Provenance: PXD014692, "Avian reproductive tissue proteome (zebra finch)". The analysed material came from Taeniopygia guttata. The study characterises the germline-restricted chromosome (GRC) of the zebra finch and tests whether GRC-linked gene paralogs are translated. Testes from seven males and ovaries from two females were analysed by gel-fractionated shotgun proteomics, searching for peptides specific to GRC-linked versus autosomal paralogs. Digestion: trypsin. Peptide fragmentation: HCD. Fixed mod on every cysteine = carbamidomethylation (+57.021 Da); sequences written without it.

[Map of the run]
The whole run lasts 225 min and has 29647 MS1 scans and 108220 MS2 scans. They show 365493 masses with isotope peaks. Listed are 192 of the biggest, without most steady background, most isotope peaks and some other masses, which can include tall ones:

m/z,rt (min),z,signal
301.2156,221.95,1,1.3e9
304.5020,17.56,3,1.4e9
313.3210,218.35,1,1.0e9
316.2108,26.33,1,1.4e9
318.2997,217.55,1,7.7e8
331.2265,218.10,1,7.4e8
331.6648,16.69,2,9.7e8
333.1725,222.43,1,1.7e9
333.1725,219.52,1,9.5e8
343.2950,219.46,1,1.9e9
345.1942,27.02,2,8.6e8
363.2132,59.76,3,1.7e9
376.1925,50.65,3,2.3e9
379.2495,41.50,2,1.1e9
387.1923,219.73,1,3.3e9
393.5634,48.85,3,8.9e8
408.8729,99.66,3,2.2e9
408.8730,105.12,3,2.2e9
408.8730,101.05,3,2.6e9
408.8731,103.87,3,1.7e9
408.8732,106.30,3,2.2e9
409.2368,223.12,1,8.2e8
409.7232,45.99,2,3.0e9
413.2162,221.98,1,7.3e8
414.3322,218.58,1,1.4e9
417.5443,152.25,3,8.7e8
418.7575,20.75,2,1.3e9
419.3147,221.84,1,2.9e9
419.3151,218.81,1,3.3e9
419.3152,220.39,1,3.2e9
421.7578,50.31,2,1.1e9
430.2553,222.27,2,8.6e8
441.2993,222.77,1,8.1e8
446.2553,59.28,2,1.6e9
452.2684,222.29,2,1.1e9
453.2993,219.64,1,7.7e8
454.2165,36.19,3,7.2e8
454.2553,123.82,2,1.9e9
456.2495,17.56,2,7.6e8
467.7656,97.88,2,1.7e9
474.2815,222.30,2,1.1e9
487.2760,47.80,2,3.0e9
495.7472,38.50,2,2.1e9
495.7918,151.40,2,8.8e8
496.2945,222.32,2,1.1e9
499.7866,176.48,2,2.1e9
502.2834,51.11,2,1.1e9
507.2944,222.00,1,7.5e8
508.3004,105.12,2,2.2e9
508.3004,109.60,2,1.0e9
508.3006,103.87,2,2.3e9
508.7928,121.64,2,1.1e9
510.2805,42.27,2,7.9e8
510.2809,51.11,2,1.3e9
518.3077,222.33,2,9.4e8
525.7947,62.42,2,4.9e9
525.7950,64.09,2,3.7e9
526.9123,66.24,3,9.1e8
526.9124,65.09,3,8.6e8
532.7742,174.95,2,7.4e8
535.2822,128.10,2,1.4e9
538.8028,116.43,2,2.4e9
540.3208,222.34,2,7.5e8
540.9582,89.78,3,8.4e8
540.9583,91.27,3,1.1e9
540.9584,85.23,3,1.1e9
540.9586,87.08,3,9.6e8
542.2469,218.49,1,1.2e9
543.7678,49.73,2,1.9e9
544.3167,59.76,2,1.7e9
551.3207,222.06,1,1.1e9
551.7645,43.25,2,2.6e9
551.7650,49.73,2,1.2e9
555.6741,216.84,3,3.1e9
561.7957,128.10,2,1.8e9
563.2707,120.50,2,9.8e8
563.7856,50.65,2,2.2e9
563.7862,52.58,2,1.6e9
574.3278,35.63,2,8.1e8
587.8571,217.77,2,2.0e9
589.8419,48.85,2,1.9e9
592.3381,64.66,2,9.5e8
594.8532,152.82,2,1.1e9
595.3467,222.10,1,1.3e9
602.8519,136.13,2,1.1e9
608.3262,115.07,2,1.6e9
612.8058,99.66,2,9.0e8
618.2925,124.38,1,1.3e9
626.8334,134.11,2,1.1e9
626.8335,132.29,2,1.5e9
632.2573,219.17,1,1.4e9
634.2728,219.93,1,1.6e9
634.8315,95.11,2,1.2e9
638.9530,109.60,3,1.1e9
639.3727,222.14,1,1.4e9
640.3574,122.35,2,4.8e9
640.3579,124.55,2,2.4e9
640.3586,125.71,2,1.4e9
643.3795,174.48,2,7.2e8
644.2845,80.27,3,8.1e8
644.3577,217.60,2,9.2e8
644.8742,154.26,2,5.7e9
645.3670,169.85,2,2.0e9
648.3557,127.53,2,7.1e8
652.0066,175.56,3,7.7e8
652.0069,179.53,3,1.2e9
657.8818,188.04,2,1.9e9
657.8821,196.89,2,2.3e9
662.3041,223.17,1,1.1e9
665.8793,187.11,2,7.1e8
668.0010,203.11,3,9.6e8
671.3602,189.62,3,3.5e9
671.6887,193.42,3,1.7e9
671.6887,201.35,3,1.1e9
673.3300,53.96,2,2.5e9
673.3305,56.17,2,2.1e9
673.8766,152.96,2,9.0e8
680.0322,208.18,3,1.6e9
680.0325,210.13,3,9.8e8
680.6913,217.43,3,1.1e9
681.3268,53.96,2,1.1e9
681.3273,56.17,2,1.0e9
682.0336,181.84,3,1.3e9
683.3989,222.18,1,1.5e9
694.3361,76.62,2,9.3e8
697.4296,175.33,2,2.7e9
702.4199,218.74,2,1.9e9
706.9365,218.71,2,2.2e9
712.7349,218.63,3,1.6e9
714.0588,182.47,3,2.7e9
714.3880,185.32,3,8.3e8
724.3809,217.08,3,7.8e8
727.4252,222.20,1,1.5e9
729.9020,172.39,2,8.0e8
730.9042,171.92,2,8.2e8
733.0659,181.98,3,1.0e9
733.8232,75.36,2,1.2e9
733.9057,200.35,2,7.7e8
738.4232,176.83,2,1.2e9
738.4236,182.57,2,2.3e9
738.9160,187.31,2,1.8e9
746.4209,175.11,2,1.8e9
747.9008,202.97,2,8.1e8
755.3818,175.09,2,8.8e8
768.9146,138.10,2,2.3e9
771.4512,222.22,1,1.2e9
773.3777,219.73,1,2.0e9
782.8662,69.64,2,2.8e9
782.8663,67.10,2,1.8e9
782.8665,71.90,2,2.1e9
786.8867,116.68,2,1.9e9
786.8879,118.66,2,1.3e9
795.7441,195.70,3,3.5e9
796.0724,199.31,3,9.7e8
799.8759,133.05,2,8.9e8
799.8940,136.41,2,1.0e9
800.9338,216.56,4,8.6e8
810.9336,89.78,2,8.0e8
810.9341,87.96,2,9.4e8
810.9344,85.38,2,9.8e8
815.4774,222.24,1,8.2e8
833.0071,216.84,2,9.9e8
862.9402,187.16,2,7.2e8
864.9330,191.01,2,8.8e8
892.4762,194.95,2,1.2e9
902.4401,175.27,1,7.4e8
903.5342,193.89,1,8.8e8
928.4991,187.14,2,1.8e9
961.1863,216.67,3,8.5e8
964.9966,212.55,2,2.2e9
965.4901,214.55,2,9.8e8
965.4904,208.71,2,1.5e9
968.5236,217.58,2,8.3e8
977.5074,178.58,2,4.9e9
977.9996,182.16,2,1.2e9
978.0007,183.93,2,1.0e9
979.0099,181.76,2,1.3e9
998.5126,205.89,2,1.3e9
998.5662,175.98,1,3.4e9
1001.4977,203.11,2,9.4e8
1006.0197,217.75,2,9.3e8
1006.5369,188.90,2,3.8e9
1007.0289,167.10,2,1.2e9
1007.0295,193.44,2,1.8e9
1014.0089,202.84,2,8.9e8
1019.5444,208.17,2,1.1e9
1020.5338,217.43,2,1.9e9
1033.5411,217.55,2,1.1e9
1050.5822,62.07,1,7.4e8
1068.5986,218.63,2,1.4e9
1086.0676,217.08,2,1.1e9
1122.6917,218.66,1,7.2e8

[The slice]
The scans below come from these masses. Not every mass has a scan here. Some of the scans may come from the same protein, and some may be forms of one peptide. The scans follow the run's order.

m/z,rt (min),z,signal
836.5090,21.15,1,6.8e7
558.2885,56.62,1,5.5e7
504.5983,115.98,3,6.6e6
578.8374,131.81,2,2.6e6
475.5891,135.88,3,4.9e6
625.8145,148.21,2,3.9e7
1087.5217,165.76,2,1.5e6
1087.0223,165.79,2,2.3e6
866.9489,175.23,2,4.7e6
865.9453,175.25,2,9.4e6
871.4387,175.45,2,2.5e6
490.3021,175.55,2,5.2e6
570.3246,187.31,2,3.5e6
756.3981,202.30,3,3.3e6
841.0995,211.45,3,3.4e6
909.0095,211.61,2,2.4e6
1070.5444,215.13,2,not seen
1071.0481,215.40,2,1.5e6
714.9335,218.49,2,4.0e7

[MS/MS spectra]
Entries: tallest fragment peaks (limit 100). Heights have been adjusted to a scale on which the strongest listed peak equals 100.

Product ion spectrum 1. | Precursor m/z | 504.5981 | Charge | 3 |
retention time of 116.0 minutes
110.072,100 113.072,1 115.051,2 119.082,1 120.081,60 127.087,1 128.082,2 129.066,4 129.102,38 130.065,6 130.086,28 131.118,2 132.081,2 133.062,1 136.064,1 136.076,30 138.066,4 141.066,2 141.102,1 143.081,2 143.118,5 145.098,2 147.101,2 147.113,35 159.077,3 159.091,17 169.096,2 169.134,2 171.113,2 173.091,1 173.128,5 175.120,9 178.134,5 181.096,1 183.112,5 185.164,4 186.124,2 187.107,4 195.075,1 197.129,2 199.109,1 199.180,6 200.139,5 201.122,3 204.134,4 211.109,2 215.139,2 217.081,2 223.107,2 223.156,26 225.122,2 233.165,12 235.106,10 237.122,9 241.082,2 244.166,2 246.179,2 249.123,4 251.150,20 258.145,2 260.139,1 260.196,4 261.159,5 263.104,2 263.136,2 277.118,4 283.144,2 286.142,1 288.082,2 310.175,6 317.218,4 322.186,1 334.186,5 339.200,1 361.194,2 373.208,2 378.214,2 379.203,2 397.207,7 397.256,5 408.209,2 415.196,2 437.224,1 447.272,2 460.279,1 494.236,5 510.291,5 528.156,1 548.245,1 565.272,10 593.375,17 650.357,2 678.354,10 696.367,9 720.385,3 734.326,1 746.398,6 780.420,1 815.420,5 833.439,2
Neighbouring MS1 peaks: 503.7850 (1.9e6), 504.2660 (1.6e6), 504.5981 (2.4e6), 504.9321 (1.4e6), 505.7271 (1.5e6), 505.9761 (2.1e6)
Ions assigned:
110.072	imm. H
129.102	y1-H2O
130.086	y1-NH3
136.076	imm. Y
147.113	y1
159.091	imm. W
173.128	int LS-CO
183.112	int LS-H2O
199.109	y3 2+
201.122	int LS
223.156	a2
251.150	b2
283.144	b5 2+
310.175	y2
322.186	int ALH
361.194	b3-H2O
379.203	b3
397.207	y3
408.209	b7 2+
494.236	b4
510.291	y4
548.245	b5-NH3
565.272	b5
650.357	a6
678.354	b6
696.367	y5
815.420	b7
833.439	y6
Candidates:
  HIQDALHWLSYK with an M+1 precursor, confident

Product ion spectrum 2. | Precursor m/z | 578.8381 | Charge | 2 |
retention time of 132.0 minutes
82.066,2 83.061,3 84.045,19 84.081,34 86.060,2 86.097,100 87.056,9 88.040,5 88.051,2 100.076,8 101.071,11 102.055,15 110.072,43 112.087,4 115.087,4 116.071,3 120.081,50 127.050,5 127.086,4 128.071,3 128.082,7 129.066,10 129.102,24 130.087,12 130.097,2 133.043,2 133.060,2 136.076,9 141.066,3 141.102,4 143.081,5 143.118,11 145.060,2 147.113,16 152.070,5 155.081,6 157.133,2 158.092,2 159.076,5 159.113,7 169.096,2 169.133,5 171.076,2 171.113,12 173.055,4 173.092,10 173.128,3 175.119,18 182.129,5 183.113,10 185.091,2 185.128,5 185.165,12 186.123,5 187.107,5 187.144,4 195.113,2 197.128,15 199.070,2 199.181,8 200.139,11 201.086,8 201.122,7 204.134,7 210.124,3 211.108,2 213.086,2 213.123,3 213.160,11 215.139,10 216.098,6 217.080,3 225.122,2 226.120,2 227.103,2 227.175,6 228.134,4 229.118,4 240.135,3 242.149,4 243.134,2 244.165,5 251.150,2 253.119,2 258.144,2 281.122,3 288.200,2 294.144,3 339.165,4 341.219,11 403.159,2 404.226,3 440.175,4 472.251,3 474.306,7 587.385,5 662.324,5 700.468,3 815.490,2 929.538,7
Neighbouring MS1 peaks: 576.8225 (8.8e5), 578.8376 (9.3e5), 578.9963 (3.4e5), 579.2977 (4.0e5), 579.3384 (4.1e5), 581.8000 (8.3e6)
Ions assigned:
84.045	imm. Q-NH3
86.097	imm. L/I
87.056	imm. N
88.040	imm. D
101.071	a1
112.087	imm. R-NH3
158.092	y1-NH3
175.119	y1
200.139	a2
210.124	b2-H2O
211.108	b2-NH3
228.134	b2
288.200	y2
440.175	b4-NH3
474.306	y4
587.385	y5
700.468	y6
815.490	y7
929.538	y8
Candidates:
  QVNDLISVLR, confident

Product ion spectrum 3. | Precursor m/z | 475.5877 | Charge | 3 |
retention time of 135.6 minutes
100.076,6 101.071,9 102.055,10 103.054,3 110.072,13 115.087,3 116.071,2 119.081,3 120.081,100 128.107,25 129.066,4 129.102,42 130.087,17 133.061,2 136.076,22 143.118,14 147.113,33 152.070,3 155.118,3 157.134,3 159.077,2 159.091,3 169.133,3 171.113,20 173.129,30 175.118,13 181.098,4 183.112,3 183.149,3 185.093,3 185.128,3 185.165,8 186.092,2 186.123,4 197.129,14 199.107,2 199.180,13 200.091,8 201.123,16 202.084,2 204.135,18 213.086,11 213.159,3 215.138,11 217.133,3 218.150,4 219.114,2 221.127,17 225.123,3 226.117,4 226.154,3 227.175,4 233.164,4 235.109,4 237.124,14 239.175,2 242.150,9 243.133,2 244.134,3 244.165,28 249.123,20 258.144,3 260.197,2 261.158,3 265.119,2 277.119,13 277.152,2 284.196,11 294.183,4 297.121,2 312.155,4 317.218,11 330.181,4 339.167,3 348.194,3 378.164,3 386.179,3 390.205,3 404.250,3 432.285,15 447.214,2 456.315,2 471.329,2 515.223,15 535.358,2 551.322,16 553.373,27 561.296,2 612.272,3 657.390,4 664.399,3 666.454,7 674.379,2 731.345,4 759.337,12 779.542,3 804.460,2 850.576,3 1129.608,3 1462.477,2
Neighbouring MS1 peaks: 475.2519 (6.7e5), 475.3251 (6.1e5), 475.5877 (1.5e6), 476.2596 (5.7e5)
Ions assigned:
102.055	imm. E
120.081	imm. F
129.102	y1-H2O
130.087	y1-NH3
147.113	y1
186.123	y2-H2O
204.135	y2
258.144	int SLG
317.218	y3
330.181	int IFS-H2O
348.194	int IFS
386.179	b3
404.250	y4
515.223	b4
551.322	y5
612.272	b5
664.399	y6
731.345	a6
759.337	b6
Candidates:
  DRNEPFIFSLGK with an M+2 precursor, confident

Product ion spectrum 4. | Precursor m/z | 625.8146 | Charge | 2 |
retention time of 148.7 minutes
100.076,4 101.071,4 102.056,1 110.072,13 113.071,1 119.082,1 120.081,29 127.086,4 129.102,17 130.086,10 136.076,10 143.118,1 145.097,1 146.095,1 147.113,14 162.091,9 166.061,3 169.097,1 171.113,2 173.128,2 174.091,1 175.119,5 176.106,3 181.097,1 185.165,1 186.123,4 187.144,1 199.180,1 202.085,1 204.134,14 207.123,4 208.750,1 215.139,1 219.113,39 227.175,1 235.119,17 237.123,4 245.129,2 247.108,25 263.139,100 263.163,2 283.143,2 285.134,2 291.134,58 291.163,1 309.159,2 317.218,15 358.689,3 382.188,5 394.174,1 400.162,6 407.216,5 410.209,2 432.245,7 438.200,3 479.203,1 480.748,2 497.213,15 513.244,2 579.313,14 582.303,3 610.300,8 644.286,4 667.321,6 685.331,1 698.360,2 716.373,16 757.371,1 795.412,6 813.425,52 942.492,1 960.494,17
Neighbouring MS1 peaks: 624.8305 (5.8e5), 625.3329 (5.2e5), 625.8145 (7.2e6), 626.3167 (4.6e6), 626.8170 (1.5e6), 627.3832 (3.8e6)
Ions assigned: no ion series assigned
Candidates: unidentified

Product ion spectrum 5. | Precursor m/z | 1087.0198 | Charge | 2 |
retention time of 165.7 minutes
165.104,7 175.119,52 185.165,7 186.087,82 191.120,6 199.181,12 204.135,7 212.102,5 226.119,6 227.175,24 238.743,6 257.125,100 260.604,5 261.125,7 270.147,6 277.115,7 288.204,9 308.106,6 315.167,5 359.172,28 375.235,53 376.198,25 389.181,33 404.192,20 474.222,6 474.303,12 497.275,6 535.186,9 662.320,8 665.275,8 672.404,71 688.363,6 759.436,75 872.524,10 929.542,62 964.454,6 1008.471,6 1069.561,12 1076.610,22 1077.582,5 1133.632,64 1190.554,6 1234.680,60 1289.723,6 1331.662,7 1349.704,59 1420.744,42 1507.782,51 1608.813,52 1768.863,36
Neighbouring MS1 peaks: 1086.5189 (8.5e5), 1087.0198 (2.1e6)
Ions assigned:
175.119	y1
186.087	b2
257.125	b3
288.204	y2
308.106	int FC
375.235	y3
376.198	a4
404.192	b4
474.303	y4
665.275	b6
672.404	y6
759.436	y7
872.524	y8
929.542	y9
1076.610	y10
1133.632	y11
1234.680	y12
1349.704	y13
1420.744	y14
1507.782	y15
1608.813	y16
1768.863	y17
Candidates:
  ANAFCTSADTGFGLSPTVSLR with an M+1 precursor, confident

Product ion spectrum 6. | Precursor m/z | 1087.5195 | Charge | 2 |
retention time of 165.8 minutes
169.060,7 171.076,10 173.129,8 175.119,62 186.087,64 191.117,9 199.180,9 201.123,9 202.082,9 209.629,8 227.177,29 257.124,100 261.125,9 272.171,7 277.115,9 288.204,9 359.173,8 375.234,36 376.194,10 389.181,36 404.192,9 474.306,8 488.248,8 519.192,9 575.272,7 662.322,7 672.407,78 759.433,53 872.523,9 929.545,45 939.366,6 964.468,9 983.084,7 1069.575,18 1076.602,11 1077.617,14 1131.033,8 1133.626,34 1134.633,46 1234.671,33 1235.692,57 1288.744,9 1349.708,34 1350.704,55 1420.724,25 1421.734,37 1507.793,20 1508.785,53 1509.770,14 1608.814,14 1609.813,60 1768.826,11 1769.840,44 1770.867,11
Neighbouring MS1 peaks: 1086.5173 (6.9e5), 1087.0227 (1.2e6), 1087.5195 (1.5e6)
Ions assigned:
169.060	b2-NH3
173.129	int LS-CO
175.119	y1
186.087	b2
201.123	int LS
257.124	b3
288.204	y2
375.234	y3
404.192	b4
474.306	y4
672.407	y6
759.433	y7
872.523	y8
929.545	y9
1076.602	y10
1133.626	y11
1134.633	y11 iso1
1234.671	y12
1349.708	y13
1350.704	y13 iso1
1420.724	y14
1421.734	y14 iso1
1507.793	y15
1508.785	y15 iso1
1608.814	y16
1609.813	y16 iso1
1768.826	y17
1769.840	y17 iso1
Candidates:
  ANAFCTSADTGFGLSPTVSLR with an M+2 precursor, confident

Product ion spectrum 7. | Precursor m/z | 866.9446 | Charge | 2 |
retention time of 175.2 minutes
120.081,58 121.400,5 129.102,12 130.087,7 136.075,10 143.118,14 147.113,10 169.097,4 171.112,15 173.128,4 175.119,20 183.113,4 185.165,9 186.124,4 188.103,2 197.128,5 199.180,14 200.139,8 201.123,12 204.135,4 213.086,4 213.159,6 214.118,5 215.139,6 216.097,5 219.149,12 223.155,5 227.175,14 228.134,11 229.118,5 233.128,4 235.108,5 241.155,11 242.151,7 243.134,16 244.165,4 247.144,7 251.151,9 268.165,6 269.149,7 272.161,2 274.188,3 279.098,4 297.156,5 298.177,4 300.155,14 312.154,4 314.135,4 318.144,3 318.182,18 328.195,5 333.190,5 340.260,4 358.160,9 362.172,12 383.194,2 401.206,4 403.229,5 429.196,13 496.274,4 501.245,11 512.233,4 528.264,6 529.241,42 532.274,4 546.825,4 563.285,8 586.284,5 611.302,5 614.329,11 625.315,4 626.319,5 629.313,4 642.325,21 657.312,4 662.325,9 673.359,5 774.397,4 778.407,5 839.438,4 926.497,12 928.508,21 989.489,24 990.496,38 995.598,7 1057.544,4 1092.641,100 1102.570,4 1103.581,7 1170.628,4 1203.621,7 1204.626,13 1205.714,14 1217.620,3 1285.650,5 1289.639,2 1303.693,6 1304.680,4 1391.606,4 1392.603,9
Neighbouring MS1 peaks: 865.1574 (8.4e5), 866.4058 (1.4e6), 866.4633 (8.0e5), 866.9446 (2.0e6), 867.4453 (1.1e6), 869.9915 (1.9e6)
Ions assigned:
129.102	y1-H2O
130.087	y1-NH3
147.113	y1
272.161	a3
300.155	b3
333.190	y2
429.196	b4
528.264	b5
563.285	y4
611.302	b6-H2O
629.313	b6
839.438	b8
989.489	y8
990.496	y8 iso1
1102.570	y9
1103.581	y9 iso1
1203.621	y10
1204.626	y10 iso1
1285.650	y11-NH3
Candidates:
  ADLEVTIPDTITEWK with an M+2 precursor, probable

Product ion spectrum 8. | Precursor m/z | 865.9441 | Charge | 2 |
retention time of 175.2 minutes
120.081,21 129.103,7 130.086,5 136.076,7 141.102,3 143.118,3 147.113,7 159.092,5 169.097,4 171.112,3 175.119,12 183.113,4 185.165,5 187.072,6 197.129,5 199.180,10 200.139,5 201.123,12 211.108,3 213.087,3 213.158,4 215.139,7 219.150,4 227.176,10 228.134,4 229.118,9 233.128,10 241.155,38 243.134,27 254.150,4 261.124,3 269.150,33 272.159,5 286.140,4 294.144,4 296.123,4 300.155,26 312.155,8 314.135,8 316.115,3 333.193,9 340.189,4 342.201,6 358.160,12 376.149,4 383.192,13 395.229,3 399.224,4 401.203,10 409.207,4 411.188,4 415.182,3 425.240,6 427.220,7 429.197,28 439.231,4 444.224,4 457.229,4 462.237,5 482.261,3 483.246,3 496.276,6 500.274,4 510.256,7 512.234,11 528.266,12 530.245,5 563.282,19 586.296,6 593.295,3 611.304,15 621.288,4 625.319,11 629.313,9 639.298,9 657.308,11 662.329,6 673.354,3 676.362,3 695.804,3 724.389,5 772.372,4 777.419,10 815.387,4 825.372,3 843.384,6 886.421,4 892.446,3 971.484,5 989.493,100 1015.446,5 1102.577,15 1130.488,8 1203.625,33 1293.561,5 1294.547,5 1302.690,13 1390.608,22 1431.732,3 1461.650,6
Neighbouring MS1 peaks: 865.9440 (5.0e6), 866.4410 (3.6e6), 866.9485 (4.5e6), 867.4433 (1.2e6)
Ions assigned:
129.103	y1-H2O
130.086	y1-NH3
147.113	y1
159.092	imm. W
183.113	int VT-H2O
187.072	b2
197.129	int TI-H2O
201.123	int VT
213.087	int PD
215.139	int TI
229.118	int DL
243.134	int LE
272.159	a3
296.123	int PDT-H2O
300.155	b3
314.135	int PDT
333.193	y2
342.201	int LEV
358.160	int DLE
401.203	a4
411.188	b4-H2O
427.220	int TIPD
429.197	b4
444.224	y3-H2O
457.229	int DLEV
462.237	y3
500.274	a5
510.256	b5-H2O
528.266	b5
563.282	y4
611.304	b6-H2O
629.313	b6
657.308	int PDTITE
676.362	y5
724.389	b7-H2O
777.419	y6
892.446	y7
971.484	y8-H2O
989.493	y8
1102.577	y9
1203.625	y10
1302.690	y11
1431.732	y12
Candidates:
  ADLEVTIPDTITEWK, confident

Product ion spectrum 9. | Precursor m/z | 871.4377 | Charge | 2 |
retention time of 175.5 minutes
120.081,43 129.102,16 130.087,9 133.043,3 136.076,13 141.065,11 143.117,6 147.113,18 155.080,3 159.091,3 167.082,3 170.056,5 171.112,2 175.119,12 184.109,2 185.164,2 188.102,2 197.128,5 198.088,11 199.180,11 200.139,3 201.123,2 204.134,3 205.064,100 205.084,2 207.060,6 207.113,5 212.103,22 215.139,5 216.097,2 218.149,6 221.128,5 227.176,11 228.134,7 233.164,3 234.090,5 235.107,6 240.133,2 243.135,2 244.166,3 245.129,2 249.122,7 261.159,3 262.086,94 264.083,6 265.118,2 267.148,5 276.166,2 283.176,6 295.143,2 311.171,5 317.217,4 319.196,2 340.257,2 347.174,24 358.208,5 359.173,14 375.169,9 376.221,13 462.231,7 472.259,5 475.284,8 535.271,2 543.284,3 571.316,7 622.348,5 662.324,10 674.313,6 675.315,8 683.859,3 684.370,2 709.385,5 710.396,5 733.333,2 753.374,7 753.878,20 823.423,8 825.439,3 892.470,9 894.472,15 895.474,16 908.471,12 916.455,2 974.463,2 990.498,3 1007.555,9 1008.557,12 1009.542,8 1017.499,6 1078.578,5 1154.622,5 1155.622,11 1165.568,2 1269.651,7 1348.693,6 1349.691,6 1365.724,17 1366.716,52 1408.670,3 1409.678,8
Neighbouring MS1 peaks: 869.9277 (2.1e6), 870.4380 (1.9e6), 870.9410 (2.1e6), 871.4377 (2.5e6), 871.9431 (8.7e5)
Ions assigned:
120.081	imm. F
129.102	y1-H2O
130.087	y1-NH3
141.065	b2-CH4SO
143.117	int GL-CO
147.113	y1
171.112	int GL
198.088	b3-CH4SO
200.139	y2-H2O
201.123	y2-NH3
205.064	b2
207.113	int SF-CO
218.149	y2
228.134	int GGL
233.164	int FL-CO
234.090	a3
235.107	int SF
261.159	int FL
262.086	b3
311.171	b4-CH4SO
319.196	y3
347.174	a4
358.208	y4-H2O
375.169	b4
376.221	y4
475.284	y5
622.348	y6
683.859	y13 2+
709.385	y7
823.423	y8
894.472	y9
895.474	y9 iso1
1007.555	y10
1008.557	y10 iso1
1154.622	y11
1155.622	y11 iso1
1269.651	y12
1348.693	y13-H2O
1349.691	y13-NH3
1366.716	y13
Candidates:
  M(ox)GGLPN(deam)FLANSFVGTAK with an M+1 precursor, probable

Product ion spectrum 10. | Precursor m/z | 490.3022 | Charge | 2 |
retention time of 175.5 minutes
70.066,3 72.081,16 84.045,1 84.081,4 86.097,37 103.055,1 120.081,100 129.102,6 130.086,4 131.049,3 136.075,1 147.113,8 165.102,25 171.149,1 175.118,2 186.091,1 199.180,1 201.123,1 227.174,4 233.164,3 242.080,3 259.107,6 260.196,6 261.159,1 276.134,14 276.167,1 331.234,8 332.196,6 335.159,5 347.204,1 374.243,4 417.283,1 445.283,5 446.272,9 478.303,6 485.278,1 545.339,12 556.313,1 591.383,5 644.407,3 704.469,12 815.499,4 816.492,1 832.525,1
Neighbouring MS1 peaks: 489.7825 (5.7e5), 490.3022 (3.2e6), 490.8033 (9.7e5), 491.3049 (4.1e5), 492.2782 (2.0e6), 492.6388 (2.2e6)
Ions assigned:
84.045	imm. Q-NH3
84.081	imm. K-NH3
86.097	imm. L/I
120.081	imm. F
129.102	y1-H2O
130.086	y1-NH3
147.113	y1
199.180	int LL-CO
227.174	int LL
233.164	int LF-CO
259.107	b2-NH3
260.196	y2
261.159	int LF
276.134	b2
331.234	y3
332.196	int LFA
374.243	int LLF
445.283	int LLFA
478.303	y4
485.278	b4-NH3
591.383	y5
704.469	y6
815.499	y7-NH3
832.525	y7
Candidates:
  FQLLFALK, confident

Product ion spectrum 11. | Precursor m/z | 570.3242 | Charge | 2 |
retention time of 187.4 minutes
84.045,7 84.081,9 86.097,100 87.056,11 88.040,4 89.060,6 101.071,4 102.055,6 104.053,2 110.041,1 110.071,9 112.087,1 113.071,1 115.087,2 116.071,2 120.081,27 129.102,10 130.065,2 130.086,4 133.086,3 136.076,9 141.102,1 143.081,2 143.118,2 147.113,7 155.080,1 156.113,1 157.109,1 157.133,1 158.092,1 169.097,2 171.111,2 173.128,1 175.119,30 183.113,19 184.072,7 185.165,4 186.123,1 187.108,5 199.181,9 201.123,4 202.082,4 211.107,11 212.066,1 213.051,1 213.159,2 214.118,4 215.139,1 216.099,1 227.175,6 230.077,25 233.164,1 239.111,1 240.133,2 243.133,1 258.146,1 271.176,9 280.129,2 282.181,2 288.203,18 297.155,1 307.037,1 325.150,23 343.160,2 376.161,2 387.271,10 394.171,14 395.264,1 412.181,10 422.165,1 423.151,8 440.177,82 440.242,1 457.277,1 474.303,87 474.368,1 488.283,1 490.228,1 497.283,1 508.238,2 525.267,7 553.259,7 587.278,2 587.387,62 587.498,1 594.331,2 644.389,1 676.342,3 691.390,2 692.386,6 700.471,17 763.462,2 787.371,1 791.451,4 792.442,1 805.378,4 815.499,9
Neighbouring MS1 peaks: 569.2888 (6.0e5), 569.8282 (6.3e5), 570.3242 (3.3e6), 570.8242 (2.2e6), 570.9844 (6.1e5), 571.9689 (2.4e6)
Compared with scan 2, this peptide measures about 17.03 Da lighter. Shared peaks include that scan's y1, y2, y4, y5, y6 and y7. Shifted by that mass: that scan's b2 to 211.107.
Ions assigned:
84.045	a1
86.097	imm. L/I
87.056	imm. N
88.040	imm. D
101.071	imm. Q
112.087	imm. R-NH3
157.109	y1-H2O
158.092	y1-NH3
169.097	int SV-H2O
173.128	int IS-CO
175.119	y1
183.113	a2
185.165	int VL-CO
186.123	int VN-CO
187.108	int SV
199.181	int LI-CO
201.123	int IS
202.082	int ND-CO
211.107	b2
213.159	int VL
214.118	int VN
227.175	int LI
230.077	int ND
271.176	y2-NH3
288.203	y2
297.155	a3
325.150	b3
343.160	int NDL
387.271	y3
412.181	a4
422.165	b4-H2O
423.151	b4-NH3
440.177	b4
457.277	y4-NH3
474.303	y4
525.267	a5
553.259	b5
587.387	y5
700.471	y6
815.499	y7
Candidates:
  (pyro)-QVNDLISVLR, confident

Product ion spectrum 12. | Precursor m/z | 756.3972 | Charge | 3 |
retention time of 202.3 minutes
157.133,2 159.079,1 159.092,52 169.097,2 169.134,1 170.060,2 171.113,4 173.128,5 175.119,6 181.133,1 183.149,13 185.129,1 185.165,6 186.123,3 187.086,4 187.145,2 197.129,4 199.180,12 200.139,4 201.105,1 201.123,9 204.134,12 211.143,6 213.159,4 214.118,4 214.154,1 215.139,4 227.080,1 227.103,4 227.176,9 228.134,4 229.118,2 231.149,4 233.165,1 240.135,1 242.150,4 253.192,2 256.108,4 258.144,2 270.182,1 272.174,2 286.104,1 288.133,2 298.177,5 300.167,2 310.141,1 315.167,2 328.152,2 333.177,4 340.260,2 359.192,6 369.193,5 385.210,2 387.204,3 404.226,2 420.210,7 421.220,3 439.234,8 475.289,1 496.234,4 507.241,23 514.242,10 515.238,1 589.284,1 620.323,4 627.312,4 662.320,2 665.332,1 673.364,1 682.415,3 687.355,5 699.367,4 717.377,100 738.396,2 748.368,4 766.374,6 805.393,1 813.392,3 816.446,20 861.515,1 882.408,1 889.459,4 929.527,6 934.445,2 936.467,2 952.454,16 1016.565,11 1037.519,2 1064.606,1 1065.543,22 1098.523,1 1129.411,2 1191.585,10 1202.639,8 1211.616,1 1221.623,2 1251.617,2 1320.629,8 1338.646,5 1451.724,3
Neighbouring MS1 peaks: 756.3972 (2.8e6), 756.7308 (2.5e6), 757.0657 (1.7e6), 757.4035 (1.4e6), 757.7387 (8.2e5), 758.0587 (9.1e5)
Ions assigned:
159.092	imm. W
169.134	int VP-CO
173.128	int SL-CO
183.149	int PI-CO
185.165	int LV-CO
186.123	y2-H2O
197.129	int VP
201.123	int SL
204.134	y2
211.143	int PI
213.159	int LV
227.103	int PE
288.133	int TW
298.177	int PIS
310.141	int PET-H2O
315.167	y3-H2O
328.152	int PET
333.177	y3
359.192	y7 2+
369.193	int IWS-H2O
385.210	int PISS
387.204	int IWS
420.210	y4
421.220	b3-H2O
439.234	b3
507.241	y5
620.323	y6
627.312	int PETWI
665.332	b5
699.367	y7-H2O
717.377	y7
748.368	b6-H2O
766.374	b6
813.392	int PETWIW
816.446	y8
929.527	y9
934.445	b7-H2O
952.454	b7
1016.565	y10
1065.543	b8
1202.639	y11
1251.617	b9
1320.629	b10-H2O
1338.646	b10
1451.724	b11
Candidates:
  KYFPETWIWSLVPISSEGK, confident

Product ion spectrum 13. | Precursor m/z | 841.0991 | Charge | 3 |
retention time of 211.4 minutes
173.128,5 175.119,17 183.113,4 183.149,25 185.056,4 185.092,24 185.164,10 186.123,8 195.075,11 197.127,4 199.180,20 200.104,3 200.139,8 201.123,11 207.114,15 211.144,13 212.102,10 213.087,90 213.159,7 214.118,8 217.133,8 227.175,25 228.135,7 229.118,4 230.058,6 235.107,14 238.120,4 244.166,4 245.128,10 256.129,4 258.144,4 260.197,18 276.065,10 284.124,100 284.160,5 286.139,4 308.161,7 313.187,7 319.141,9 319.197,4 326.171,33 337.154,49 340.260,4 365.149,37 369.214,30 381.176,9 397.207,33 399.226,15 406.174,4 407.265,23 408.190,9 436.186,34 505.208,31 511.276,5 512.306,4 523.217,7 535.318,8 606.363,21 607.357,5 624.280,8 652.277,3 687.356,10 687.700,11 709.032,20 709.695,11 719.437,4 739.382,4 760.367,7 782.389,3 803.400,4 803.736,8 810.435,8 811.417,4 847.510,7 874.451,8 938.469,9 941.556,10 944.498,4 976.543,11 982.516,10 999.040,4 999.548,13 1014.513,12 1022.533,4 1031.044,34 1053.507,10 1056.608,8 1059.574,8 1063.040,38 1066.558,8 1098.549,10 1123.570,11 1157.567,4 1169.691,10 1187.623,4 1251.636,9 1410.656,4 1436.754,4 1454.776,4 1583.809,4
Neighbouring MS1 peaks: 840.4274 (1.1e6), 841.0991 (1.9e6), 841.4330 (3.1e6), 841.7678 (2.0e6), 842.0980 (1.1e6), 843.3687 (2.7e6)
Ions assigned: no ion series assigned
Candidates: no peptide assigned

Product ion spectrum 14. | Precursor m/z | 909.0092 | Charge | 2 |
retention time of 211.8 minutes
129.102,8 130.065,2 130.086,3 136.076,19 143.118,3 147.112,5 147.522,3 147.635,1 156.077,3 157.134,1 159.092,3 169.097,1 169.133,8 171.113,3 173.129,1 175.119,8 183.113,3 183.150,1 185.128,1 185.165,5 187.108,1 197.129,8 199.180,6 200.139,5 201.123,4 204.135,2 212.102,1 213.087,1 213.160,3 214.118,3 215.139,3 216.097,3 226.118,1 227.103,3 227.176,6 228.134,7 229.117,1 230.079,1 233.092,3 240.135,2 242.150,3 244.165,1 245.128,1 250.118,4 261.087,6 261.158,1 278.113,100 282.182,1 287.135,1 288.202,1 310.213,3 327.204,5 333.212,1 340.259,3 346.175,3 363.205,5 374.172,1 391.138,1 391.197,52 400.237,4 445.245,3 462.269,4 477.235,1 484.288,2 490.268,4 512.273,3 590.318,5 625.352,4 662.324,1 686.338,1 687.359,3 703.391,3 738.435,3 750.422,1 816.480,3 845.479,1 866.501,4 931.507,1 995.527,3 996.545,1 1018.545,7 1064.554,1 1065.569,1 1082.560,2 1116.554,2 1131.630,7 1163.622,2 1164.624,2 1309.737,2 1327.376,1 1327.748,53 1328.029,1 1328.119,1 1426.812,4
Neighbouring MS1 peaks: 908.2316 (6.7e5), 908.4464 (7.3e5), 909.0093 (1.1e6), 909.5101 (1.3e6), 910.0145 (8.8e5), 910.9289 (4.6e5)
Ions assigned:
129.102	y1-H2O
130.086	y1-NH3
136.076	imm. Y
147.112	y1
169.097	int SV-H2O
169.133	int VP-CO
173.129	int LS-CO
183.113	int LS-H2O
185.165	int IV-CO
187.108	int SV
197.129	int VP
199.180	int IL-CO
200.139	int NI-CO
201.123	int LS
213.160	int IV
227.176	int IL
228.134	int NI
229.117	int DI
242.150	int LQ
250.118	a2
261.087	b2-NH3
278.113	b2
310.213	int IVP
327.204	int NIV
333.212	y3
363.205	a3
374.172	b3-NH3
391.197	b3
462.269	a4
490.268	b4
512.273	int PVLSD
590.318	y5
625.352	int PVLSDI
703.391	y6
816.480	y7
931.507	y8
1018.545	y9
1131.630	y10
1309.737	y12-H2O
1327.748	y12
1426.812	y13
Candidates:
  YNIVPVLSDILQESVK, confident

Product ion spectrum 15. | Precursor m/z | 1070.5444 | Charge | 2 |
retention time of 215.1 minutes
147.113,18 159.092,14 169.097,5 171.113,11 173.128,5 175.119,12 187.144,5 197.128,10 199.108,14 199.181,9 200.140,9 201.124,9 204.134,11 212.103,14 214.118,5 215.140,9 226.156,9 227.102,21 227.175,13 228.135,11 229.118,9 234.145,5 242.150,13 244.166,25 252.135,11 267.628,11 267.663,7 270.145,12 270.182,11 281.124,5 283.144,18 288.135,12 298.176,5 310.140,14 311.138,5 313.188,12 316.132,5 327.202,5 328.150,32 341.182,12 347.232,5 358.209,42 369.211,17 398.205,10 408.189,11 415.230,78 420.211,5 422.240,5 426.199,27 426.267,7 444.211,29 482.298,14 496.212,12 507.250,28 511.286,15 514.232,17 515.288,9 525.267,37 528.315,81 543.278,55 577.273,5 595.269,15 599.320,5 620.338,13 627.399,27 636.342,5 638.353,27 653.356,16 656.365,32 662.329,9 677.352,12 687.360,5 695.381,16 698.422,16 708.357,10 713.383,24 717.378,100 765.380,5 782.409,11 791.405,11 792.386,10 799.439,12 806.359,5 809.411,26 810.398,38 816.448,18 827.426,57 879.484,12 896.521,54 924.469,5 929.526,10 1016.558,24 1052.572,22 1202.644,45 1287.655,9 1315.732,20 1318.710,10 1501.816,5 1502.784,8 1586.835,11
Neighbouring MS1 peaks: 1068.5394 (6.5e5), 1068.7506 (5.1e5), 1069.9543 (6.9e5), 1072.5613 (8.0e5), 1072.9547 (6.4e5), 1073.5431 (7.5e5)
Ions assigned:
147.113	y1
159.092	imm. W
204.134	y2
283.144	a2
311.138	b2
408.189	b3
420.211	y4
507.250	y5
717.378	y7
806.359	b6-H2O
816.448	y8
929.526	y9
1016.558	y10
1202.644	y11
1315.732	y12
1501.816	y13
Candidates:
  YFPETWIWSLVPISSEGK with an M+1 precursor, confident

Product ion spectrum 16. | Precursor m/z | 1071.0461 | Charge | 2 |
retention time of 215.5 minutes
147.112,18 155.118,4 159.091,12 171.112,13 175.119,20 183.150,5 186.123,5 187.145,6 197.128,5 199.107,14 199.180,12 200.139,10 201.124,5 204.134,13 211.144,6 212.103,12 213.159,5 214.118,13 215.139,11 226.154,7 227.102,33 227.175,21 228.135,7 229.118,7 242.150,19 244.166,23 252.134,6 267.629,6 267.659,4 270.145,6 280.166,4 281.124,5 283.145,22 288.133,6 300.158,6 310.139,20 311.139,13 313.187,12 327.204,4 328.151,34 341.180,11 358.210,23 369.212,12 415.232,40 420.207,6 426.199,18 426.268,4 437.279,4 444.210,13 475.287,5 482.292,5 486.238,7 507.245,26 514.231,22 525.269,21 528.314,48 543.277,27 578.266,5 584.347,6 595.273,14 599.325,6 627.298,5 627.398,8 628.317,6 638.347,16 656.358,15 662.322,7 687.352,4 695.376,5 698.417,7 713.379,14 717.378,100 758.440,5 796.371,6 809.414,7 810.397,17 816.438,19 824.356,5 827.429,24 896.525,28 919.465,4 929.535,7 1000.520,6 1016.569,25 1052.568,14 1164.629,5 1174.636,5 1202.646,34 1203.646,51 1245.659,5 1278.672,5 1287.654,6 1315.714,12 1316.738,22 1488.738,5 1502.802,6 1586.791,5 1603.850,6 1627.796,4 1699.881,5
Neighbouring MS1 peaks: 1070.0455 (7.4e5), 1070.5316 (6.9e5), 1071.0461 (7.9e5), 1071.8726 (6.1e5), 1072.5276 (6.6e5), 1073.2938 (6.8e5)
Ions assigned:
147.112	y1
159.091	imm. W
186.123	y2-H2O
204.134	y2
283.145	a2
310.139	int PET-H2O
311.139	b2
328.151	int PET
420.207	y4
507.245	y5
514.231	int PETW
717.378	y7
796.371	a6
816.438	y8
824.356	b6
929.535	y9
1016.569	y10
1202.646	y11
1203.646	y11 iso1
1315.714	y12
Candidates:
  YFPETWIWSLVPISSEGK with an M+2 precursor, confident

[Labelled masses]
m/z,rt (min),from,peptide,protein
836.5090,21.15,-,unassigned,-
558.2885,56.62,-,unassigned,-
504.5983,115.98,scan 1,HIQDALHWLSYK with an M+1 precursor,A2M
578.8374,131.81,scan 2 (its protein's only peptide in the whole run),QVNDLISVLR,DDX5 (rests on one peptide)
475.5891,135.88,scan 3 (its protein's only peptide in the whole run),DRNEPFIFSLGK with an M+2 precursor,FKBP5 (rests on one peptide)
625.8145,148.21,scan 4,unassigned,-
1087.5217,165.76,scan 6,ANAFCTSADTGFGLSPTVSLR with an M+2 precursor,A2M
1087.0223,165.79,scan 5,ANAFCTSADTGFGLSPTVSLR with an M+1 precursor,A2M
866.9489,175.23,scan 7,ADLEVTIPDTITEWK with an M+2 precursor,A2M
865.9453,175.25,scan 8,ADLEVTIPDTITEWK,A2M
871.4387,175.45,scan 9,M(ox)GGLPN(deam)FLANSFVGTAK with an M+1 precursor,NUDT16L1
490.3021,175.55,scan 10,FQLLFALK,NUDT16L1
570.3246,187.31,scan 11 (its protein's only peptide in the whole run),(pyro)-QVNDLISVLR,DDX5 (rests on one peptide)
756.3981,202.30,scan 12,KYFPETWIWSLVPISSEGK,A2M
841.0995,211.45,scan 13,unassigned,-
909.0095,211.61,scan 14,YNIVPVLSDILQESVK,ATP6V1H
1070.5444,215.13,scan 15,YFPETWIWSLVPISSEGK with an M+1 precursor,A2M
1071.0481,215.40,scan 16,YFPETWIWSLVPISSEGK with an M+2 precursor,A2M
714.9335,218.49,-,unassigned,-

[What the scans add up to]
- Scans 1, 5, 6, 7, 8, 12, 15 and 16: 5 peptides of Alpha-2-macroglobulin (A2M, H0ZS92). These scans cover residues 747-801 and 1075-1086 of its 1485 residues.
- Scans 9 and 10: 2 peptides of Tudor-interacting repair regulator protein (NUDT16L1, H0Z137). These scans cover residues 178-202 of its 305 residues.